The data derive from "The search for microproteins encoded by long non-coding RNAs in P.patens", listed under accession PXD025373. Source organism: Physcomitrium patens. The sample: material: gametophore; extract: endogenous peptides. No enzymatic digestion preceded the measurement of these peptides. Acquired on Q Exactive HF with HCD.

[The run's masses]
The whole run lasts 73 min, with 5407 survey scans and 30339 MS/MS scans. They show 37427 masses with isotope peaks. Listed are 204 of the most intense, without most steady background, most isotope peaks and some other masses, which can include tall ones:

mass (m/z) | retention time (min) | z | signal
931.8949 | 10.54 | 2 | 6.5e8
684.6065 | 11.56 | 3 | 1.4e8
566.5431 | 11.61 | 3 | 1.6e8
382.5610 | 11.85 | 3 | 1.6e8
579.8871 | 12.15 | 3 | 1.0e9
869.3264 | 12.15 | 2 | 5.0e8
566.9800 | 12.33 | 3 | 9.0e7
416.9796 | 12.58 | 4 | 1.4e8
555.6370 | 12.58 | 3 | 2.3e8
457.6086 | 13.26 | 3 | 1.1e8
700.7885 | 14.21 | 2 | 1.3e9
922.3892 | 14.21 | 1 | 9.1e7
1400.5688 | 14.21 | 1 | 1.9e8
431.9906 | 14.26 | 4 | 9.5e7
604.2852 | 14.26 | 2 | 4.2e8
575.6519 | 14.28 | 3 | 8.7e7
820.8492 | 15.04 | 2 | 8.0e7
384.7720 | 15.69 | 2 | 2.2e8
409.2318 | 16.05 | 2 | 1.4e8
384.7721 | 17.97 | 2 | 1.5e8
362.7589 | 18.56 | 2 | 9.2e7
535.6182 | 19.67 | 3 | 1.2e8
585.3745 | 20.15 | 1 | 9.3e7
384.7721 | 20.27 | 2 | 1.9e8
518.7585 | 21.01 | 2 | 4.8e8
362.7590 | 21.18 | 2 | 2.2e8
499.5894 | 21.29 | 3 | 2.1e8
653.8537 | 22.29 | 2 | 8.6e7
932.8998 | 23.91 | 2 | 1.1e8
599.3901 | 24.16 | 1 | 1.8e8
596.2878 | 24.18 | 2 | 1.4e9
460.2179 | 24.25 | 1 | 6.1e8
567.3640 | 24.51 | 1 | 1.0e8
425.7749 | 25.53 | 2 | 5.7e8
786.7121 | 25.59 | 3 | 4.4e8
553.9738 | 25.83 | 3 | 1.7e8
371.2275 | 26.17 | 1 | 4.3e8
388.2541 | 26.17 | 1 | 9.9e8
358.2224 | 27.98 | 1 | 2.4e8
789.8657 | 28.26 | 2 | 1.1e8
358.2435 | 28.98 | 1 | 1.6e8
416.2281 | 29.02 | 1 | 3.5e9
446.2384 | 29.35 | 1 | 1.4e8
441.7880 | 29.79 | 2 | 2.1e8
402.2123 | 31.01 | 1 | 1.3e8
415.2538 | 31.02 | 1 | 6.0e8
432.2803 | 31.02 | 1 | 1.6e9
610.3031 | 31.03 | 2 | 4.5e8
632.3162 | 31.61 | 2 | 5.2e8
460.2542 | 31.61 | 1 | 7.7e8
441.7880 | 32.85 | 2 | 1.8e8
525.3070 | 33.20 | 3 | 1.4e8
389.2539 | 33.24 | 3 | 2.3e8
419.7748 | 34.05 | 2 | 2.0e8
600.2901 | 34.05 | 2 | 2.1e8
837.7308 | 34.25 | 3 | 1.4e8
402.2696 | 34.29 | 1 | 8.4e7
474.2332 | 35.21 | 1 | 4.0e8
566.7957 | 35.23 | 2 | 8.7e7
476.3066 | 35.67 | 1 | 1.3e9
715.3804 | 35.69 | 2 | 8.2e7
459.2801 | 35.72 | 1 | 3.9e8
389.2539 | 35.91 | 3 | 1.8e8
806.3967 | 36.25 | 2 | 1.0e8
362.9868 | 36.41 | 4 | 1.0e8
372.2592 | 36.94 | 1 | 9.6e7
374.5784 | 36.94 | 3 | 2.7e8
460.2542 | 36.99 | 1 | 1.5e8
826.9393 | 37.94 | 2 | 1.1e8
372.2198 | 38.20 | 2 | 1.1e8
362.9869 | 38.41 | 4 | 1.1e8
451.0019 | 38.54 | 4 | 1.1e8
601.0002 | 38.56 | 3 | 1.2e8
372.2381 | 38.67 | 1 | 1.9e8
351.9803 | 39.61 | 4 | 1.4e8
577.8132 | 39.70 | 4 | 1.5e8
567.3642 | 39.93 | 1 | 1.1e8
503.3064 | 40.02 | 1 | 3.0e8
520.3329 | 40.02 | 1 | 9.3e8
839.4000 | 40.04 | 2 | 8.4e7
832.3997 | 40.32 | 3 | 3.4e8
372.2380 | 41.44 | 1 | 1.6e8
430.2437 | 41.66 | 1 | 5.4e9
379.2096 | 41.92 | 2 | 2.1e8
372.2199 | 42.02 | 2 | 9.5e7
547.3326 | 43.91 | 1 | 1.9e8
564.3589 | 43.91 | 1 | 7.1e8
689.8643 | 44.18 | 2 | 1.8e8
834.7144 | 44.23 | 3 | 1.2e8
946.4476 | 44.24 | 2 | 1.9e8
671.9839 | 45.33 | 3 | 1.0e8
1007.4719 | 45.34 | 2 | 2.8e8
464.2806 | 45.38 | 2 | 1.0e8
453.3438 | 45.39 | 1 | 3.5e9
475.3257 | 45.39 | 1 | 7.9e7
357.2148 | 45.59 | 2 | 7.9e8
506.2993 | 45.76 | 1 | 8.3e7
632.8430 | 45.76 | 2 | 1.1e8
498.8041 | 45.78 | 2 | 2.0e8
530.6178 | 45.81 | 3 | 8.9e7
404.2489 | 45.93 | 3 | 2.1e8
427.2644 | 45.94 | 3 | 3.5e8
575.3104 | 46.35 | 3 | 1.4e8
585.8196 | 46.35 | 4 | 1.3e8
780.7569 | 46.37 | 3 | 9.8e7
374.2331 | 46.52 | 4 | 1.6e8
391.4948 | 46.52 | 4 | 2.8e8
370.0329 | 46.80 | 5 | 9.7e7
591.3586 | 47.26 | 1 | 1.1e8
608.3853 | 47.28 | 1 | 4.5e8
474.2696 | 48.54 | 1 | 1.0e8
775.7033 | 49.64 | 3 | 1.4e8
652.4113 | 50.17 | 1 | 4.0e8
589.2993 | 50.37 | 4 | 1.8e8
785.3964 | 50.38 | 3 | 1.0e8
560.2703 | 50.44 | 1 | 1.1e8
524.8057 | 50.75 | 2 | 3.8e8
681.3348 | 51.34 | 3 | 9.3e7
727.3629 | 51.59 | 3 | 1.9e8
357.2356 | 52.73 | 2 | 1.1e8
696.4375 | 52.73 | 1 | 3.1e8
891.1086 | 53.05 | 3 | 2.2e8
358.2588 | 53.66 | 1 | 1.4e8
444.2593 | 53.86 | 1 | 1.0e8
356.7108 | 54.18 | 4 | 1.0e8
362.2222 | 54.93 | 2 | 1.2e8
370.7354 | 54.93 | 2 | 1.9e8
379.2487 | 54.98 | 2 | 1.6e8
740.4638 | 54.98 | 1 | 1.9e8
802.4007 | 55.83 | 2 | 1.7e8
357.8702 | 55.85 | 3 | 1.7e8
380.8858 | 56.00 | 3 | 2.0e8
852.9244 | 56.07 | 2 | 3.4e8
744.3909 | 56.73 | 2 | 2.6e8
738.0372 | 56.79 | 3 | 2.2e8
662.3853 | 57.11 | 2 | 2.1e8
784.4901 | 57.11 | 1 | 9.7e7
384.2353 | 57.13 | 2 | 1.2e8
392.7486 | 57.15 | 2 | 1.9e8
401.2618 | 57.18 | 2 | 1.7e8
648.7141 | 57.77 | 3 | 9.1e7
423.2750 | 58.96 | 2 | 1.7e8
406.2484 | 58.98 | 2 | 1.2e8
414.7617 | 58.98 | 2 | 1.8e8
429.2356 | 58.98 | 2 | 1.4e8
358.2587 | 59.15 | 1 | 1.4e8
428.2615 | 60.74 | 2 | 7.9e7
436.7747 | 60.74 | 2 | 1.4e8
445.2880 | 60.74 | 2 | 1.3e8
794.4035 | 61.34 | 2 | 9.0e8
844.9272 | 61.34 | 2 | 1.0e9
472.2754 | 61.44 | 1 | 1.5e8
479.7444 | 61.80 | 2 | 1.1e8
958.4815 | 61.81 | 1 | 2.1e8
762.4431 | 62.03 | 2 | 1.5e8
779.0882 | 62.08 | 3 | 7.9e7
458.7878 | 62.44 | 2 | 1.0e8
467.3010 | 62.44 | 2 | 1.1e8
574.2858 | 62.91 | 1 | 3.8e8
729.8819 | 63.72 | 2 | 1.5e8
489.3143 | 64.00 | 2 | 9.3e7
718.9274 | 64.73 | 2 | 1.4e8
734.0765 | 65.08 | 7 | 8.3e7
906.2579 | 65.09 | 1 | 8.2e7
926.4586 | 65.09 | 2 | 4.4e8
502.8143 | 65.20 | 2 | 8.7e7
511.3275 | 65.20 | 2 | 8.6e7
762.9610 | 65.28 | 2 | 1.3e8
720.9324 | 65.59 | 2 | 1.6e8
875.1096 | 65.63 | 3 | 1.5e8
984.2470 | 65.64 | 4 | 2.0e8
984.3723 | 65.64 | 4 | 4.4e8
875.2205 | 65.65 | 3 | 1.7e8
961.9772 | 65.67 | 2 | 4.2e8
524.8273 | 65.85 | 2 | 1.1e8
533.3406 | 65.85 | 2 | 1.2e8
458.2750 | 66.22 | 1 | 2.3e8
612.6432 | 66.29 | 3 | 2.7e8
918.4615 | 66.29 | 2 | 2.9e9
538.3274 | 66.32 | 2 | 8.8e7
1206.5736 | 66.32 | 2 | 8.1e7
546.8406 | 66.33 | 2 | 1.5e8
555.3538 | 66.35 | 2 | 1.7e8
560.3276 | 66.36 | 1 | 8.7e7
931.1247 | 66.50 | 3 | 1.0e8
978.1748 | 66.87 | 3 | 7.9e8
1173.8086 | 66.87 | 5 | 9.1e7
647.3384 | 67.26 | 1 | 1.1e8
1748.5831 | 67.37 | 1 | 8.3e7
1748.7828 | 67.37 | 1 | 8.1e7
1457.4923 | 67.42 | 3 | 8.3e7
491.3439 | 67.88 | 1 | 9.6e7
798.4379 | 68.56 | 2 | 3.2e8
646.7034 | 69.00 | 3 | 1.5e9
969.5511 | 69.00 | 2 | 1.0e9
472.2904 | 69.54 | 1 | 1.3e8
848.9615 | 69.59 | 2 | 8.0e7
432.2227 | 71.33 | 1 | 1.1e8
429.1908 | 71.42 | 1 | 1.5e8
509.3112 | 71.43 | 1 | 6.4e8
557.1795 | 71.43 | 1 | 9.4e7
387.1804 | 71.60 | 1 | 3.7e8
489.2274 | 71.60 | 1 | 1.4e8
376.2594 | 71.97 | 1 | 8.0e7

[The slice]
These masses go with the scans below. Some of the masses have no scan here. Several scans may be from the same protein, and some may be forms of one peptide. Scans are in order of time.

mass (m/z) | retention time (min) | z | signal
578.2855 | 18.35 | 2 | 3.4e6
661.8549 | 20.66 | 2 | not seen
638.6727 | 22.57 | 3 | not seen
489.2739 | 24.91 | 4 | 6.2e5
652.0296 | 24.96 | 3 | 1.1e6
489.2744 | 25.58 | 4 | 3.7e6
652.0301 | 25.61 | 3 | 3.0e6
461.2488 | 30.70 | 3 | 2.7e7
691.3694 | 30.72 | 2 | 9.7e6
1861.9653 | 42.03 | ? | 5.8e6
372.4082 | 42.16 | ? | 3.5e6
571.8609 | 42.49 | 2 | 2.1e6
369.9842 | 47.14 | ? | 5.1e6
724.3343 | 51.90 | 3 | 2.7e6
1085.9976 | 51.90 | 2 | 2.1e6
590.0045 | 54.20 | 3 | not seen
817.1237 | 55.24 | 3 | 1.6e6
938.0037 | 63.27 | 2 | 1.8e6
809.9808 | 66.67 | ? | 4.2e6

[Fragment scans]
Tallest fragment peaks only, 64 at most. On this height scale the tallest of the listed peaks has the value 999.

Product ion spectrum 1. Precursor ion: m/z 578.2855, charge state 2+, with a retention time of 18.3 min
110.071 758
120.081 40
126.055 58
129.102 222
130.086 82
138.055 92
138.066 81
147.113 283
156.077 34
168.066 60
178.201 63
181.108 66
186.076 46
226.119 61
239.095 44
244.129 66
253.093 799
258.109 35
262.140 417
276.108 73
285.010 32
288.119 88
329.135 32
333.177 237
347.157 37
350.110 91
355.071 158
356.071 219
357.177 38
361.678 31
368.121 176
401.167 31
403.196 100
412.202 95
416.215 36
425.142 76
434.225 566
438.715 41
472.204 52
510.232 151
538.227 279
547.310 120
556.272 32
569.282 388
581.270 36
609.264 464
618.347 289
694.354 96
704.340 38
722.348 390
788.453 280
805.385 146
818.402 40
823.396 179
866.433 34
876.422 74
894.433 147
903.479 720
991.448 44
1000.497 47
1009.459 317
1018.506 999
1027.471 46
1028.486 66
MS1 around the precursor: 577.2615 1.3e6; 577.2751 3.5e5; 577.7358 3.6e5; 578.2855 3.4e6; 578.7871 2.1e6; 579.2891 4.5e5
First choice: HDDGIAITADK (99%)
Matched peaks: imm(H) at 110.071; y1-H2O+ at 129.102; y1-NH3+ at 130.086; y1+ at 147.113; y2-H2O+ at 244.129; b2+ at 253.093; y2+ at 262.140; TAD internal at 288.119; y3+ at 333.177; b3-H2O+ at 350.110; DGIA internal at 357.177; b7++ at 361.678; b3+ at 368.121; DDGI internal at 401.167; b8-H2O++ at 403.196; b8++ at 412.202; y4-H2O+ at 416.215; b4+ at 425.142; y4+ at 434.225; b9-H2O++ at 438.715; a5+ at 510.232; b5+ at 538.227; y5+ at 547.310; precursor-H2O++ at 569.282; a6+ at 581.270; b6+ at 609.264; y6+ at 618.347; a7+ at 694.354; b7-H2O+ at 704.340; b7+ at 722.348; y8+ at 788.453; b8-H2O+ at 805.385; b8+ at 823.396; a9+ at 866.433; b9-H2O+ at 876.422; b9+ at 894.433; y9+ at 903.479; b10-H2O+ at 991.448; y10-H2O+ at 1000.497; b10+ at 1009.459; y10+ at 1018.506

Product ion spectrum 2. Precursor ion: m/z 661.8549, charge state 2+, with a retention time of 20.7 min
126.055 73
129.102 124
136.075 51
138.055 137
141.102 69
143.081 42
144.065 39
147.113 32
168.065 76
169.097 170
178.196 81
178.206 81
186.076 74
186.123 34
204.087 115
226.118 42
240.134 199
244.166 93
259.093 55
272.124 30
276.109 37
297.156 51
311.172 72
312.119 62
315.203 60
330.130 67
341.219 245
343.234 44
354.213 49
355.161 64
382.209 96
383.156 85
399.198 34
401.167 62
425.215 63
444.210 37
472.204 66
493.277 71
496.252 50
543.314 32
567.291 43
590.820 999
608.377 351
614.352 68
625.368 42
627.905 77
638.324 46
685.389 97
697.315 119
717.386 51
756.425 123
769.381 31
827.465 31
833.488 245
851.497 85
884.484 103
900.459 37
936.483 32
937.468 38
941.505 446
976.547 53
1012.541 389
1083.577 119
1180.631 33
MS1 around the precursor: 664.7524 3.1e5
First choice: AAPAAGGAAAAVEAPK (99%)
Matched peaks: y1-H2O+ at 129.102; AP-CO internal at 141.102; b2+ at 143.081; y1+ at 147.113; AP internal at 169.097; b3+ at 240.134; y2+ at 244.166; PAAG internal at 297.156; b4+ at 311.172; y3+ at 315.203; a5+ at 354.213; b5+ at 382.209; PAAGGA internal at 425.215; b7+ at 496.252; y5+ at 543.314; b8+ at 567.291; y14++ at 590.820; y6+ at 614.352; b9+ at 638.324; y7+ at 685.389; y8+ at 756.425; y9+ at 827.465; y10+ at 884.484; y11+ at 941.505; y12+ at 1012.541; y13+ at 1083.577; y14+ at 1180.631

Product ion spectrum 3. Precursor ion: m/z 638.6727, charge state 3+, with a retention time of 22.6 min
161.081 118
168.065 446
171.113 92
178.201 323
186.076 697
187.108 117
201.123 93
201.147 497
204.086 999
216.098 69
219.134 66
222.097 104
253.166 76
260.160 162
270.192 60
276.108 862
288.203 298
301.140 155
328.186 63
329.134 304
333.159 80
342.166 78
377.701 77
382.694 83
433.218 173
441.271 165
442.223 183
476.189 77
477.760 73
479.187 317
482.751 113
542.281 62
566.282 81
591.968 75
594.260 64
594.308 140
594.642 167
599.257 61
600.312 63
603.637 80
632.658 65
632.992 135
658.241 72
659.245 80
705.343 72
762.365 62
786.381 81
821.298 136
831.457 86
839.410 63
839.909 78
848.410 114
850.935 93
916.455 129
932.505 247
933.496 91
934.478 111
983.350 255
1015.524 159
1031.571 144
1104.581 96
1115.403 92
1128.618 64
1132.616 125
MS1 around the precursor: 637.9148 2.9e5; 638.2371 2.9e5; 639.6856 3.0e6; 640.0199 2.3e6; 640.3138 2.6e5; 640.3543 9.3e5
First choice: STGRGHSVTVTNDGATILK (90%)
Matched peaks: b7-H2O++ at 333.159; b7++ at 342.166; b8-H2O++ at 382.694; b9-H2O++ at 433.218; b9++ at 442.223; b10-H2O++ at 482.751; b11++ at 542.281; precursor-NH3+++ at 632.992; b16-H2O++ at 762.365; y8+ at 831.457; y9+ at 932.505; y10+ at 1031.571; y11+ at 1132.616

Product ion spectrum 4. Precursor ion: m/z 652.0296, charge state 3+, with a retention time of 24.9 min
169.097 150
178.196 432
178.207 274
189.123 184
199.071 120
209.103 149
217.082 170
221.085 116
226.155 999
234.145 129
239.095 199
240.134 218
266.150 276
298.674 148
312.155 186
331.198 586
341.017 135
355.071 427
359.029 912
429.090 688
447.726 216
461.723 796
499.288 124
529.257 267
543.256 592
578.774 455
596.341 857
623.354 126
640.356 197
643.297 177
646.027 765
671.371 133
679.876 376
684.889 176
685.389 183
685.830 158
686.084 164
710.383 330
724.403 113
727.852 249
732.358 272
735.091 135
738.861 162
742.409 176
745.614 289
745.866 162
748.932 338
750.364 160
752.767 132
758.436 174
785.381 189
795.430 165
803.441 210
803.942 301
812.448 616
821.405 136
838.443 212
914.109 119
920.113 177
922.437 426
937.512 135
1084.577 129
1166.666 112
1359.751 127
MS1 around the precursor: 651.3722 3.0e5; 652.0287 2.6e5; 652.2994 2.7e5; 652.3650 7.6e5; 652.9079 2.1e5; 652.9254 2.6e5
First choice: ESIQKGVKFVQNPPAPKS (99%)
Matched peaks: b2-H2O+ at 199.071; b2+ at 217.082; y2+ at 234.145; PPA internal at 266.150; y6++ at 298.674; b3-H2O+ at 312.155; y3+ at 331.198; y5+ at 499.288; y6+ at 596.341; precursor-H2O+++ at 646.027; b12++ at 679.876; y13++ at 684.889; y13++ iso1 at 685.389; y7+ at 710.383; b7-H2O+ at 724.403; b7+ at 742.409; y14++ at 748.932; b15-H2O++ at 803.441; b15-H2O++ iso1 at 803.942; b15++ at 812.448; y8+ at 838.443; y9+ at 937.512; y10+ at 1084.577

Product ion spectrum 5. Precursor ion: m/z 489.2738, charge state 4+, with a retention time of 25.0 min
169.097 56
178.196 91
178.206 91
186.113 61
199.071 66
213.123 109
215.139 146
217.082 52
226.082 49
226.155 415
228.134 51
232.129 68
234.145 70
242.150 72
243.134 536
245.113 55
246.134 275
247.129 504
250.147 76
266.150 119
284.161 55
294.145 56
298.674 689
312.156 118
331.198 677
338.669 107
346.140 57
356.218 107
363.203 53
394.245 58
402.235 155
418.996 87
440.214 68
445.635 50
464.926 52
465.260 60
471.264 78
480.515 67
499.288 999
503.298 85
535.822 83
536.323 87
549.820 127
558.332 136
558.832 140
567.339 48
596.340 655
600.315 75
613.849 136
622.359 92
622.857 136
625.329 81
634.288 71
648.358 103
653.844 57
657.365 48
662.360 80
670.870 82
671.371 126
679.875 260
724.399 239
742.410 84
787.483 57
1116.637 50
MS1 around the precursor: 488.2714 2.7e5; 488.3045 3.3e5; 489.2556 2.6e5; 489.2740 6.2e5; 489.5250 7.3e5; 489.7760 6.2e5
The same neutral mass as scan 4, at another charge and at about the same time. Recurring here: that scan's b2+, b7+, b12++, y2+, y3+, y5+, y6+ and y6++.
First choice: ESIQKGVKFVQNPPAPKS (99%)
Matched peaks: PA internal at 169.097; b2-H2O+ at 199.071; b2+ at 217.082; PK internal at 226.155; VQ internal at 228.134; y2+ at 234.145; IQ internal at 242.150; y5++ at 250.147; PPA internal at 266.150; y6++ at 298.674; b3-H2O+ at 312.156; y3+ at 331.198; PPAP internal at 363.203; PAPK internal at 394.245; y4+ at 402.235; b4-H2O+ at 440.214; y5+ at 499.288; KFVQ internal at 503.298; b10-H2O++ at 549.820; y6+ at 596.340; b11-H2O++ at 613.849; b11++ at 622.857; b6-H2O+ at 625.329; b12-H2O++ at 670.870; b12-H2O++ iso1 at 671.371; b12++ at 679.875; b7-H2O+ at 724.399; b7+ at 742.410; b10+ at 1116.637

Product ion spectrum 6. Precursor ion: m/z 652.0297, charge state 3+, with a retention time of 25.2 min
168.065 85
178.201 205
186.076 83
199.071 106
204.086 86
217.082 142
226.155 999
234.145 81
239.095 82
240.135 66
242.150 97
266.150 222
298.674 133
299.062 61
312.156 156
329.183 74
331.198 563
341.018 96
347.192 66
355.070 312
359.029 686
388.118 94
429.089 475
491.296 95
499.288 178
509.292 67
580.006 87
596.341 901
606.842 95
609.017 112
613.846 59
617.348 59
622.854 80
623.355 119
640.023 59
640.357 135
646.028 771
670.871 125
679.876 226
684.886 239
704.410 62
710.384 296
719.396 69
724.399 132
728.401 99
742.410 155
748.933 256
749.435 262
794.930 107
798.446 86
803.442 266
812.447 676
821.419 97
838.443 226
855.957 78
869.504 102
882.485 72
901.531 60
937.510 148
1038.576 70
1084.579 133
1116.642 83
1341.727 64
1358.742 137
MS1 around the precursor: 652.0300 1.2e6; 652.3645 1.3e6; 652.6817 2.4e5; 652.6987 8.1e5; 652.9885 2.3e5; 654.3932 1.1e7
The same precursor as scan 4 and at about the same time. The peaks in common include that scan's y6+, y6++, y7+, y8+, y9+, y10+, y13++ and y14++.
First choice: ESIQKGVKFVQNPPAPKS (99%)
Matched peaks: b2-H2O+ at 199.071; b2+ at 217.082; PK internal at 226.155; y2+ at 234.145; IQ internal at 242.150; PPA internal at 266.150; y6++ at 298.674; b3-H2O+ at 312.156; SIQ internal at 329.183; y3+ at 331.198; PPAPK internal at 491.296; y5+ at 499.288; b9++ at 509.292; y16+++ at 580.006; y6+ at 596.341; y11++ at 606.842; y17+++ at 609.017; b11-H2O++ at 613.846; b11++ at 622.854; b11++ iso1 at 623.355; precursor-H2O+++ at 646.028; b12-H2O++ at 670.871; b12++ at 679.876; y13++ at 684.886; y7+ at 710.384; b13-H2O++ at 719.396; b7-H2O+ at 724.399; b13++ at 728.401; b7+ at 742.410; y14++ at 748.933; y14++ iso1 at 749.435; b15-H2O++ at 803.442; b15++ at 812.447; y8-NH3+ at 821.419; y8+ at 838.443; y16++ at 869.504; y9+ at 937.510; y10+ at 1084.579; b10+ at 1116.642; b12-NH3+ at 1341.727; b12+ at 1358.742

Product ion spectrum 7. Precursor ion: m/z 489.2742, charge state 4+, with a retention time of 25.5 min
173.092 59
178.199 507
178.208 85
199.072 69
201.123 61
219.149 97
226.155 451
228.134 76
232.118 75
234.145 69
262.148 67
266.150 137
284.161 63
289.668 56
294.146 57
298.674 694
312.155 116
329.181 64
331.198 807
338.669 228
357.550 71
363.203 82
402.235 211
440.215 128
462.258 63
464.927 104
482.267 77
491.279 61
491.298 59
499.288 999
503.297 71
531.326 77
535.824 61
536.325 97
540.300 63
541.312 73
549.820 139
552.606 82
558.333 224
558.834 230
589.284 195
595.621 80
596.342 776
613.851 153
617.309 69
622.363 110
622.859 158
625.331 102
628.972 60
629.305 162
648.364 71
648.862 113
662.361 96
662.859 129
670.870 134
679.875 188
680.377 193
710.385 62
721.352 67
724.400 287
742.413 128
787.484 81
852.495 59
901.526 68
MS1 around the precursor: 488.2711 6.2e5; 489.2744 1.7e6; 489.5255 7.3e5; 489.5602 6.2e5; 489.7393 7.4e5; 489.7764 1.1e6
The same neutral mass as scan 6, in a different charge state and at about the same time. Recurring here: scan 6's b11++, b12++, y2+, y3+, y5+, y6+, y6++ and y7+.
First choice: ESIQKGVKFVQNPPAPKS (90%)
Matched peaks: b2-H2O+ at 199.072; SI internal at 201.123; PK internal at 226.155; VQ internal at 228.134; y2+ at 234.145; PPA internal at 266.150; y6-H2O++ at 289.668; y6++ at 298.674; b3-H2O+ at 312.155; SIQ internal at 329.181; y3+ at 331.198; PPAP internal at 363.203; y4+ at 402.235; b4-H2O+ at 440.215; y5-NH3+ at 482.267; PPAPK internal at 491.298; y5+ at 499.288; KFVQ internal at 503.297; b10-H2O++ at 549.820; y6+ at 596.342; b11-H2O++ at 613.851; b11++ at 622.859; b6-H2O+ at 625.331; b12-H2O++ at 670.870; b12++ at 679.875; b12++ iso1 at 680.377; y7+ at 710.385; b7-H2O+ at 724.400; b7+ at 742.413; b8-H2O+ at 852.495

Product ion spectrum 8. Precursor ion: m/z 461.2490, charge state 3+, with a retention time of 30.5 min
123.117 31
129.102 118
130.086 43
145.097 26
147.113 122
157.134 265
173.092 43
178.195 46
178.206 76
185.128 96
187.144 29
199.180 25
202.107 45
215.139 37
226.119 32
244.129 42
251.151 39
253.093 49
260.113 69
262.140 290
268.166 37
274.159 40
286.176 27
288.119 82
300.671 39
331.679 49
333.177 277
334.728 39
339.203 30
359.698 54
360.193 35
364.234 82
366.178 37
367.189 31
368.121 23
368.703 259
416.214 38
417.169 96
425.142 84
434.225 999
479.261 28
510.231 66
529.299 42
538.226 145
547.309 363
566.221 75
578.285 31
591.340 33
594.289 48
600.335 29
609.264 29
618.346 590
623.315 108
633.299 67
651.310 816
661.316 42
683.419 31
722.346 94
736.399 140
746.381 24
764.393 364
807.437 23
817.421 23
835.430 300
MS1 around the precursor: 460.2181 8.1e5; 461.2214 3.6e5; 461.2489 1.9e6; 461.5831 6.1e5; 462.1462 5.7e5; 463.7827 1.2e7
Relative to scan 1, this peptide measures about 226.17 Da heavier. Recurring here: scan 1's y1+, y2+, y3+, y4+, y5+ and y6+. Moved by the same mass: that scan's b2+ to 479.261 (b4+ here), b3+ to 594.289 (b5+ here), b4+ to 651.310 (b6+ here), b5+ to 764.393 (b7+ here), b6+ to 835.430 (b8+ here).
First choice: ILHDDGIAITADK (99%)
Matched peaks: y1-H2O+ at 129.102; y1-NH3+ at 130.086; TA-CO internal at 145.097; y1+ at 147.113; IA-CO internal at 157.134; TA internal at 173.092; IA internal at 185.128; IT-CO internal at 187.144; a2+ at 199.180; IT internal at 215.139; y2-H2O+ at 244.129; LH internal at 251.151; HD internal at 253.093; y2+ at 262.140; AIT-H2O internal at 268.166; y5++ at 274.159; AIT internal at 286.176; TAD internal at 288.119; y6-H2O++ at 300.671; y3+ at 333.177; b3+ at 364.234; LHD internal at 366.178; HDD internal at 368.121; y4-H2O+ at 416.214; HDDG internal at 425.142; y4+ at 434.225; b4+ at 479.261; y5-H2O+ at 529.299; y5+ at 547.309; y11++ at 578.285; b5+ at 594.289; y6-H2O+ at 600.335; y6+ at 618.346; a6+ at 623.315; b6-H2O+ at 633.299; b6+ at 651.310; a7+ at 736.399; b7-H2O+ at 746.381; b7+ at 764.393; a8+ at 807.437; b8-H2O+ at 817.421; b8+ at 835.430

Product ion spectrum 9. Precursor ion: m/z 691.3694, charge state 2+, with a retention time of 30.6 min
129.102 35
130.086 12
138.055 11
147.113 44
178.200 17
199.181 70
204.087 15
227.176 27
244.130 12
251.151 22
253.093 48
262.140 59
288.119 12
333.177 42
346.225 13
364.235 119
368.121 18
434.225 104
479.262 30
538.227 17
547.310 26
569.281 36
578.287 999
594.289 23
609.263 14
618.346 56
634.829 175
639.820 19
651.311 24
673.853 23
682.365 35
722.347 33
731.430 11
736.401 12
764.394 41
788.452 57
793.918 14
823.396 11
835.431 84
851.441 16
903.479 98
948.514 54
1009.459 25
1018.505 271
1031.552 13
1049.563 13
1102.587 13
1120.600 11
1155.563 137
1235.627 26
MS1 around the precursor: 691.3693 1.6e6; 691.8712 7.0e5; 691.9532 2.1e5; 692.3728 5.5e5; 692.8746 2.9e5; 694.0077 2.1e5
The same neutral mass as scan 8, at another charge and at about the same time. Recurring here: that scan's b8+, y1+, y2+, y3+, y4+, y5+, y6+ and y11++.
First choice: ILHDDGIAITADK (99%)
Matched peaks: y1-H2O+ at 129.102; y1-NH3+ at 130.086; y1+ at 147.113; a2+ at 199.181; b2+ at 227.176; y2-H2O+ at 244.130; LH internal at 251.151; HD internal at 253.093; y2+ at 262.140; TAD internal at 288.119; y3+ at 333.177; b3-H2O+ at 346.225; b3+ at 364.235; HDD internal at 368.121; y4+ at 434.225; b4+ at 479.262; y5+ at 547.310; y11-H2O++ at 569.281; y11++ at 578.287; b5+ at 594.289; y6+ at 618.346; y12++ at 634.829; b6+ at 651.311; precursor-H2O++ at 682.365; y7+ at 731.430; a7+ at 736.401; b7+ at 764.394; y8+ at 788.452; b8+ at 835.431; y9+ at 903.479; b9+ at 948.514; y10+ at 1018.505; b10-H2O+ at 1031.552; b10+ at 1049.563; b11-H2O+ at 1102.587; b11+ at 1120.600; y11+ at 1155.563; b12+ at 1235.627

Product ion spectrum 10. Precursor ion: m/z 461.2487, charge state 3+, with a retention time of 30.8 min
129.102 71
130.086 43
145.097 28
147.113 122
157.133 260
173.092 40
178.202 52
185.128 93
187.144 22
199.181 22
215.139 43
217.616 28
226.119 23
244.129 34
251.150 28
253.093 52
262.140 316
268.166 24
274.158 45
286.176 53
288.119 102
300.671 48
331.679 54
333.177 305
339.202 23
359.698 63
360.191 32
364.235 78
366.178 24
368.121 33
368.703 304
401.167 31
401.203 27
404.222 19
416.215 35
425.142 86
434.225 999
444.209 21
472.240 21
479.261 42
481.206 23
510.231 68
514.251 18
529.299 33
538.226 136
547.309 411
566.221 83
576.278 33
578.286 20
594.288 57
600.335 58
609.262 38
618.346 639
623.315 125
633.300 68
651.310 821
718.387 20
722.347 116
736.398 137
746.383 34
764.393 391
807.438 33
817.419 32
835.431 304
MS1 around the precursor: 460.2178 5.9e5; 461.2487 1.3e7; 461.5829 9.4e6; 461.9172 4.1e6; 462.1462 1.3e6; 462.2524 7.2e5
Same neutral mass as scan 9, in a different charge state and at about the same time. Shared peaks include that scan's b8+, y1+, y2+, y3+, y4+, y5+, y6+ and y11++.
First choice: ILHDDGIAITADK (99%)
Matched peaks: y1-H2O+ at 129.102; y1-NH3+ at 130.086; TA-CO internal at 145.097; y1+ at 147.113; IA-CO internal at 157.133; TA internal at 173.092; IA internal at 185.128; IT-CO internal at 187.144; a2+ at 199.181; IT internal at 215.139; y4++ at 217.616; y2-H2O+ at 244.129; LH internal at 251.150; HD internal at 253.093; y2+ at 262.140; AIT-H2O internal at 268.166; y5++ at 274.158; AIT internal at 286.176; TAD internal at 288.119; y6-H2O++ at 300.671; y3+ at 333.177; b3+ at 364.235; LHD internal at 366.178; HDD internal at 368.121; DDGI internal at 401.167; ITAD internal at 401.203; y4-H2O+ at 416.215; HDDG internal at 425.142; y4+ at 434.225; b4+ at 479.261; LHDD internal at 481.206; y5-H2O+ at 529.299; y5+ at 547.309; b5-H2O+ at 576.278; y11++ at 578.286; b5+ at 594.288; y6-H2O+ at 600.335; y6+ at 618.346; a6+ at 623.315; b6-H2O+ at 633.300; b6+ at 651.310; a7+ at 736.398; b7-H2O+ at 746.383; b7+ at 764.393; a8+ at 807.438; b8-H2O+ at 817.419; b8+ at 835.431

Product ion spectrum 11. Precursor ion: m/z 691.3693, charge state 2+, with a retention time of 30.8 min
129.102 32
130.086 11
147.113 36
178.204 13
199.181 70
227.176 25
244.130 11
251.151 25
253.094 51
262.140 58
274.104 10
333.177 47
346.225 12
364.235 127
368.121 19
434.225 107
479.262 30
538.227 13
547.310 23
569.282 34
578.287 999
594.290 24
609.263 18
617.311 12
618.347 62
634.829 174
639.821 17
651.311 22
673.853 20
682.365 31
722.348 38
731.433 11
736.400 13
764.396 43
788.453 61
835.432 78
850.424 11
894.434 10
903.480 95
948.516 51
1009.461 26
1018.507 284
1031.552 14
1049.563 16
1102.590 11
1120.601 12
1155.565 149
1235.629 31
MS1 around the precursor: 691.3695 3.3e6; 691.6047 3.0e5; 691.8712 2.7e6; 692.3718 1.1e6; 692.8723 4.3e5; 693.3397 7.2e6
Same precursor as scan 9 and at about the same time. Recurring here: scan 9's y6+, y7+, y8+, y9+, y10+, y11+, y11++ and y12++.
First choice: ILHDDGIAITADK (99%)
Matched peaks: y1-H2O+ at 129.102; y1-NH3+ at 130.086; y1+ at 147.113; a2+ at 199.181; b2+ at 227.176; y2-H2O+ at 244.130; LH internal at 251.151; HD internal at 253.094; y2+ at 262.140; y3+ at 333.177; b3-H2O+ at 346.225; b3+ at 364.235; HDD internal at 368.121; y4+ at 434.225; b4+ at 479.262; y5+ at 547.310; y11-H2O++ at 569.282; y11++ at 578.287; b5+ at 594.290; y6+ at 618.347; y12++ at 634.829; b6+ at 651.311; precursor-H2O++ at 682.365; y7+ at 731.433; a7+ at 736.400; b7+ at 764.396; y8+ at 788.453; b8+ at 835.432; y9+ at 903.480; b9+ at 948.516; y10+ at 1018.507; b10-H2O+ at 1031.552; b10+ at 1049.563; b11-H2O+ at 1102.590; b11+ at 1120.601; y11+ at 1155.565; b12+ at 1235.629

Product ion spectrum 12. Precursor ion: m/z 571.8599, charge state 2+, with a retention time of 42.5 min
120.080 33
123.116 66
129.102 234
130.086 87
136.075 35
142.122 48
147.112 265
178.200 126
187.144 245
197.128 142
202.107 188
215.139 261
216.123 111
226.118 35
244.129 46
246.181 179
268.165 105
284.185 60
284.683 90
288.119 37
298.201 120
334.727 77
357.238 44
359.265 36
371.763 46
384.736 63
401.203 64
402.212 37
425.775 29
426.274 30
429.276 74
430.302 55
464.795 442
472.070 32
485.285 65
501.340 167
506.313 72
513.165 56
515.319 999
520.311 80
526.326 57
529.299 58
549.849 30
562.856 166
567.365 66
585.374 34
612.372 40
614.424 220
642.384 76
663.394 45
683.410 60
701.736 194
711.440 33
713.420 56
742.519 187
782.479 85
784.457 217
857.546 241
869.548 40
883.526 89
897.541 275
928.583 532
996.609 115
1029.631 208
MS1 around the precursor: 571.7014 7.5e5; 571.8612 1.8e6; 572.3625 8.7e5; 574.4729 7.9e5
First choice: ITADKIAALVK (99%)
Matched peaks: y1-H2O+ at 129.102; y1-NH3+ at 130.086; y1+ at 147.112; a2+ at 187.144; b2-H2O+ at 197.128; b2+ at 215.139; DK internal at 244.129; y2+ at 246.181; b3-H2O+ at 268.165; TAD internal at 288.119; y3+ at 359.265; y7++ at 371.763; b4+ at 401.203; y8++ at 429.276; y4+ at 430.302; y9++ at 464.795; y5+ at 501.340; y10-H2O++ at 506.313; y10++ at 515.319; b5+ at 529.299; precursor-H2O++ at 562.856; y6+ at 614.424; b6+ at 642.384; b7+ at 713.420; y7+ at 742.519; b8+ at 784.457; y8+ at 857.546; a9+ at 869.548; b9+ at 897.541; y9+ at 928.583; b10+ at 996.609; y10+ at 1029.631

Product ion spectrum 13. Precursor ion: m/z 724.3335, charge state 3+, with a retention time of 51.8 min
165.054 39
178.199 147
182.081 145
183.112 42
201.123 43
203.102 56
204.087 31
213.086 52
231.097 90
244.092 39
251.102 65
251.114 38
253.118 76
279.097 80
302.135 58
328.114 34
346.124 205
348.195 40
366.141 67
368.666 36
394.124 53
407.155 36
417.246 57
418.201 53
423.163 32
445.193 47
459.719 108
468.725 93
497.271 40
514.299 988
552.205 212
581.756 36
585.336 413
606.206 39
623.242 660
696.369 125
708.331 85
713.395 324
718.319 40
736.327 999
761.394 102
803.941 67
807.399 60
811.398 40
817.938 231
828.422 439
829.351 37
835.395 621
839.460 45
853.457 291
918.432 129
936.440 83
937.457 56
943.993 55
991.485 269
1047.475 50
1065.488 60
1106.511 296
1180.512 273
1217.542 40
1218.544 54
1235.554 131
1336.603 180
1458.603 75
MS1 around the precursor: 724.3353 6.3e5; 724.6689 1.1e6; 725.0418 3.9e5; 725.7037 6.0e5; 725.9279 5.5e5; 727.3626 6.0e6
First choice: [+42.0106]-AHDGEALVTEDYDQAPRLE (99%)
Matched peaks: VT-H2O internal at 183.112; VT internal at 201.123; TE-CO internal at 203.102; TE-H2O internal at 213.086; TE internal at 231.097; DQ internal at 244.092; DY-CO internal at 251.102; b2+ at 251.114; DY internal at 279.097; TED-H2O internal at 328.114; TED internal at 346.124; y6-H2O++ at 348.195; b3+ at 366.141; b7++ at 368.666; DYD internal at 394.124; YDQ internal at 407.155; y3+ at 417.246; b8++ at 418.201; b4+ at 423.163; VTED internal at 445.193; b9-H2O++ at 459.719; b9++ at 468.725; y4-NH3+ at 497.271; y4+ at 514.299; b5+ at 552.205; b11-H2O++ at 581.756; y5+ at 585.336; b6+ at 623.242; y6-NH3+ at 696.369; a7+ at 708.331; y6+ at 713.395; b7+ at 736.327; a8+ at 807.399; y7-NH3+ at 811.398; y7+ at 828.422; b15++ at 829.351; b8+ at 835.395; b9-H2O+ at 918.432; b9+ at 936.440; y8+ at 991.485; b10-H2O+ at 1047.475; b10+ at 1065.488; y9+ at 1106.511; b11+ at 1180.512; y10-H2O+ at 1217.542; y10-H2O+ iso1 at 1218.544; y10+ at 1235.554; y11+ at 1336.603; b13+ at 1458.603

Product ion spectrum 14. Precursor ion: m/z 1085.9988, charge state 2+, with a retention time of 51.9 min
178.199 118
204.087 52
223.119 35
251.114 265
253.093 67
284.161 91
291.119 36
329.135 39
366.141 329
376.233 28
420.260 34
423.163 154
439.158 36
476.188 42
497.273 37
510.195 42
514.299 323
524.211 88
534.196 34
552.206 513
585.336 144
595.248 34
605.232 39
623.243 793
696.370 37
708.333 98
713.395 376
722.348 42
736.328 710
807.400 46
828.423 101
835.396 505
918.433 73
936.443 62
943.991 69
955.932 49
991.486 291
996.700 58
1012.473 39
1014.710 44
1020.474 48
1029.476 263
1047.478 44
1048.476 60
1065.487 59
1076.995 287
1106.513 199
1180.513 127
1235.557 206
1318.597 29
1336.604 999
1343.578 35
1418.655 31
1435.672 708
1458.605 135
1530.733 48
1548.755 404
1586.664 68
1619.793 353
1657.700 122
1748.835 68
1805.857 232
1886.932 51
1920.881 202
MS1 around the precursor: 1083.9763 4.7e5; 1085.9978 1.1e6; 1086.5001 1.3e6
The same neutral mass as scan 13, at another charge and at about the same time. The peaks in common include that scan's y4+, y5+, y6+, y7+, y8+, y9+, y10+ and y11+.
First choice: [+42.0106]-AHDGEALVTEDYDQAPRLE (99%)
Matched peaks: a2+ at 223.119; b2+ at 251.114; HD internal at 253.093; b3+ at 366.141; b4+ at 423.163; HDGE internal at 439.158; y4-NH3+ at 497.273; y4+ at 514.299; a5+ at 524.211; b5-H2O+ at 534.196; b5+ at 552.206; y5+ at 585.336; a6+ at 595.248; b6-H2O+ at 605.232; b6+ at 623.243; y6-NH3+ at 696.370; a7+ at 708.333; y6+ at 713.395; b7+ at 736.328; a8+ at 807.400; y7+ at 828.423; b8+ at 835.396; b9-H2O+ at 918.433; b9+ at 936.443; b17++ at 955.932; y8+ at 991.486; b18++ at 1012.473; y18-H2O++ at 1020.474; y18++ at 1029.476; b10-H2O+ at 1047.478; b10+ at 1065.487; precursor-H2O++ at 1076.995; y9+ at 1106.513; b11+ at 1180.513; y10+ at 1235.557; y11-H2O+ at 1318.597; y11+ at 1336.604; b12+ at 1343.578; y12-NH3+ at 1418.655; y12+ at 1435.672; b13+ at 1458.605; y13-H2O+ at 1530.733; y13+ at 1548.755; b14+ at 1586.664; y14+ at 1619.793; b15+ at 1657.700; y15+ at 1748.835; y16+ at 1805.857; y17+ at 1920.881

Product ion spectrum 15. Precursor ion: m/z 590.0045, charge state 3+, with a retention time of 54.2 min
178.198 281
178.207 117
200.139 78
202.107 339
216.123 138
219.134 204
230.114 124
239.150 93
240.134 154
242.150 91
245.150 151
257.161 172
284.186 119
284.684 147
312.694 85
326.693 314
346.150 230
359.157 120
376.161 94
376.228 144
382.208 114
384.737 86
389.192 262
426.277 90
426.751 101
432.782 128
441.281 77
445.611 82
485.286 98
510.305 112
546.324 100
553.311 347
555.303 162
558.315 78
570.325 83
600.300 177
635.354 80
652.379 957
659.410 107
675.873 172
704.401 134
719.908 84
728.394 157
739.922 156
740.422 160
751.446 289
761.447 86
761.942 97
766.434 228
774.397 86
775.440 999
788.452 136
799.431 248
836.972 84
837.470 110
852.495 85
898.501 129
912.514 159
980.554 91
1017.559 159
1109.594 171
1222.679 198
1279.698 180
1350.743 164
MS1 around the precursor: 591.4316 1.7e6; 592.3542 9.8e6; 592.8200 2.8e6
First choice: AAKPANVVTQEIQKAIS (99%)
Matched peaks: AK internal at 200.139; y2+ at 219.134; TQ internal at 230.114; IQ internal at 242.150; QK internal at 257.161; b7++ at 326.693; TQE internal at 359.157; b8++ at 376.228; PANV internal at 382.208; b9++ at 426.751; IQKA internal at 441.281; y5+ at 546.324; b6+ at 553.311; b11++ at 555.303; b7-NH3+ at 635.354; b7+ at 652.379; y6+ at 659.410; b13++ at 675.873; b14++ at 739.922; b14++ iso1 at 740.422; b8+ at 751.446; b15-H2O++ at 766.434; b15++ at 775.440; y7+ at 788.452; b9+ at 852.495; y8-H2O+ at 898.501; b10+ at 980.554; y9+ at 1017.559; b11+ at 1109.594; b12+ at 1222.679; b13+ at 1350.743

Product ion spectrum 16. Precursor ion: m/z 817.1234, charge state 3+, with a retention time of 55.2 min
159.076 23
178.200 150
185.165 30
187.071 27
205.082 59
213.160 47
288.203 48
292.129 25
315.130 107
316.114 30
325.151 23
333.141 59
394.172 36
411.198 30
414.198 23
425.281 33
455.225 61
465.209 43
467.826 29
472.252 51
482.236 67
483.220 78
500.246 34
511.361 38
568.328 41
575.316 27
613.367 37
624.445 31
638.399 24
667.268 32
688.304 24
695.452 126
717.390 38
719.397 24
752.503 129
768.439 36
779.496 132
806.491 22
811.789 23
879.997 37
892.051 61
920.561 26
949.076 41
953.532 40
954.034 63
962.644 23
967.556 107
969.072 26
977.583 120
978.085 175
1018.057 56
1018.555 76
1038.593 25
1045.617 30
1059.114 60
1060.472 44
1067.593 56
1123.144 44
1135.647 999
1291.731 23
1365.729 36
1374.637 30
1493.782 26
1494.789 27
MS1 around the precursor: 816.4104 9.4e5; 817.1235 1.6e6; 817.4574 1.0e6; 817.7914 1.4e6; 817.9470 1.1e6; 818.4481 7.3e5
First choice: IVVKALQPLLSARPAPQGGGYQGE (99%)
Matched peaks: a2+ at 185.165; y2-H2O+ at 187.071; y2+ at 205.082; b2+ at 213.160; y3-H2O+ at 315.130; y3-NH3+ at 316.114; y3+ at 333.141; b8++ at 425.281; b5+ at 511.361; b6+ at 624.445; PLLSAR internal at 638.399; y7+ at 667.268; b13++ at 695.452; b7+ at 752.503; b15++ at 779.496; b17++ at 892.051; b18++ at 920.561; b19++ at 949.076; b9+ at 962.644; b20-NH3++ at 969.072; b20++ at 977.583; b20++ iso1 at 978.085; b21++ at 1059.114; y11+ at 1060.472; b22++ at 1123.144; y14+ at 1374.637

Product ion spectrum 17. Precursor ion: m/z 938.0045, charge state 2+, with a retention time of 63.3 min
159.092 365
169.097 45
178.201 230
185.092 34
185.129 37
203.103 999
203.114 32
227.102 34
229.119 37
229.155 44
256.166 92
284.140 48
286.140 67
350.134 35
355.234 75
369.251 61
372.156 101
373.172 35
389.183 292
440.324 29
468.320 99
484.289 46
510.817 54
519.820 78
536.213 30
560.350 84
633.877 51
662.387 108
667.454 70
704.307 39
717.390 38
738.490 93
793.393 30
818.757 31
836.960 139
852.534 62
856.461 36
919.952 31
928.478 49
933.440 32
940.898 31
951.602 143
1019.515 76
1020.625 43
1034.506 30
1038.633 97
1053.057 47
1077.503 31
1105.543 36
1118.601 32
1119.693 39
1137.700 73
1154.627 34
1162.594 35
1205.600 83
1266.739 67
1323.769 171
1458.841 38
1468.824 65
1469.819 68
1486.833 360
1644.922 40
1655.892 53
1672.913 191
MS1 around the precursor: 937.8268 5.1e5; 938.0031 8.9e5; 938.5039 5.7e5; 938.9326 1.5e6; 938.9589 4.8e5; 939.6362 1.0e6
First choice: IAALVKAANVSVEGYWPS (99%)
Matched peaks: imm(W) at 159.092; y2-H2O+ at 185.092; b2+ at 185.129; y2+ at 203.103; VE internal at 229.119; b3+ at 256.166; WP internal at 284.140; VEG internal at 286.140; EGY internal at 350.134; AALV internal at 355.234; b4+ at 369.251; SVEG internal at 373.172; y3+ at 389.183; a5+ at 440.324; b5+ at 468.320; b11-H2O++ at 510.817; b11++ at 519.820; EGYW internal at 536.213; b12-H2O++ at 560.350; b13++ at 633.877; b14++ at 662.387; b7+ at 667.454; b8+ at 738.490; b16++ at 836.960; b9+ at 852.534; b10+ at 951.602; b11-H2O+ at 1020.625; b11+ at 1038.633; b12-H2O+ at 1119.693; b12+ at 1137.700; b13+ at 1266.739; b14+ at 1323.769; a15+ at 1458.841; b15-H2O+ at 1468.824; b15-H2O+ iso1 at 1469.819; b15+ at 1486.833; a16+ at 1644.922; b16-NH3+ at 1655.892; b16+ at 1672.913

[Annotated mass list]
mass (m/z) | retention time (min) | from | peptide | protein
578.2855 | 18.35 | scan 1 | HDDGIAITADK | 60S acidic ribosomal protein P1 (A9SXV6)
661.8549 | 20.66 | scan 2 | AAPAAGGAAAAVEAPK | 60S acidic ribosomal protein P1 (A9SXV6)
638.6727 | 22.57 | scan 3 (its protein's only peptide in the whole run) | STGRGHSVTVTNDGATILK | CCT-beta (A9TSP4) (rests on one peptide)
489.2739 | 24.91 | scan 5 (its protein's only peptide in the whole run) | ESIQKGVKFVQNPPAPKS | Malate dehydrogenase (A9S0Q4) (rests on one peptide)
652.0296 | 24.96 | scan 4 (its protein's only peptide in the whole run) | ESIQKGVKFVQNPPAPKS | Malate dehydrogenase (A9S0Q4) (rests on one peptide)
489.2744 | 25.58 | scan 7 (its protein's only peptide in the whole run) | ESIQKGVKFVQNPPAPKS | Malate dehydrogenase (A9S0Q4) (rests on one peptide)
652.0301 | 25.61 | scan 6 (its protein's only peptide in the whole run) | ESIQKGVKFVQNPPAPKS | Malate dehydrogenase (A9S0Q4) (rests on one peptide)
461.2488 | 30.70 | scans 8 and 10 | ILHDDGIAITADK | 60S acidic ribosomal protein P1 (A9SXV6)
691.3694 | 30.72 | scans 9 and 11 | ILHDDGIAITADK | 60S acidic ribosomal protein P1 (A9SXV6)
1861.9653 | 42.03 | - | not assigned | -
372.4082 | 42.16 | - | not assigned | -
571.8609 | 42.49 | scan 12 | ITADKIAALVK | 60S acidic ribosomal protein P1 (A9SXV6)
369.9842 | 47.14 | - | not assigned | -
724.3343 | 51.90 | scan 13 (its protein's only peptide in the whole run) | [+42.0106]-AHDGEALVTEDYDQAPRLE | K Homology domain-containing protein (A0A7I4FSX9) (rests on one peptide)
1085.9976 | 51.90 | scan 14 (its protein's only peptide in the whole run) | [+42.0106]-AHDGEALVTEDYDQAPRLE | K Homology domain-containing protein (A0A7I4FSX9) (rests on one peptide)
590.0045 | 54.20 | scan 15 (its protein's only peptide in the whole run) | AAKPANVVTQEIQKAIS | adenylate kinase (A9SB18) (rests on one peptide)
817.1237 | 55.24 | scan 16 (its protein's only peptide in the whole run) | IVVKALQPLLSARPAPQGGGYQGE | Protein kinase domain-containing protein (A9SKC1) (rests on one peptide)
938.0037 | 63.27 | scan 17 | IAALVKAANVSVEGYWPS | 60S acidic ribosomal protein P1 (A9SXV6)
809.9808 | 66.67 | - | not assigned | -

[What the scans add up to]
- Scans 1, 2, 8, 9, 10, 11, 12 and 17: 5 peptides of 60S acidic ribosomal protein P1 (LOC112285423, A9SXV6). These scans cover residues 14-44 and 74-89 of its 110 residues.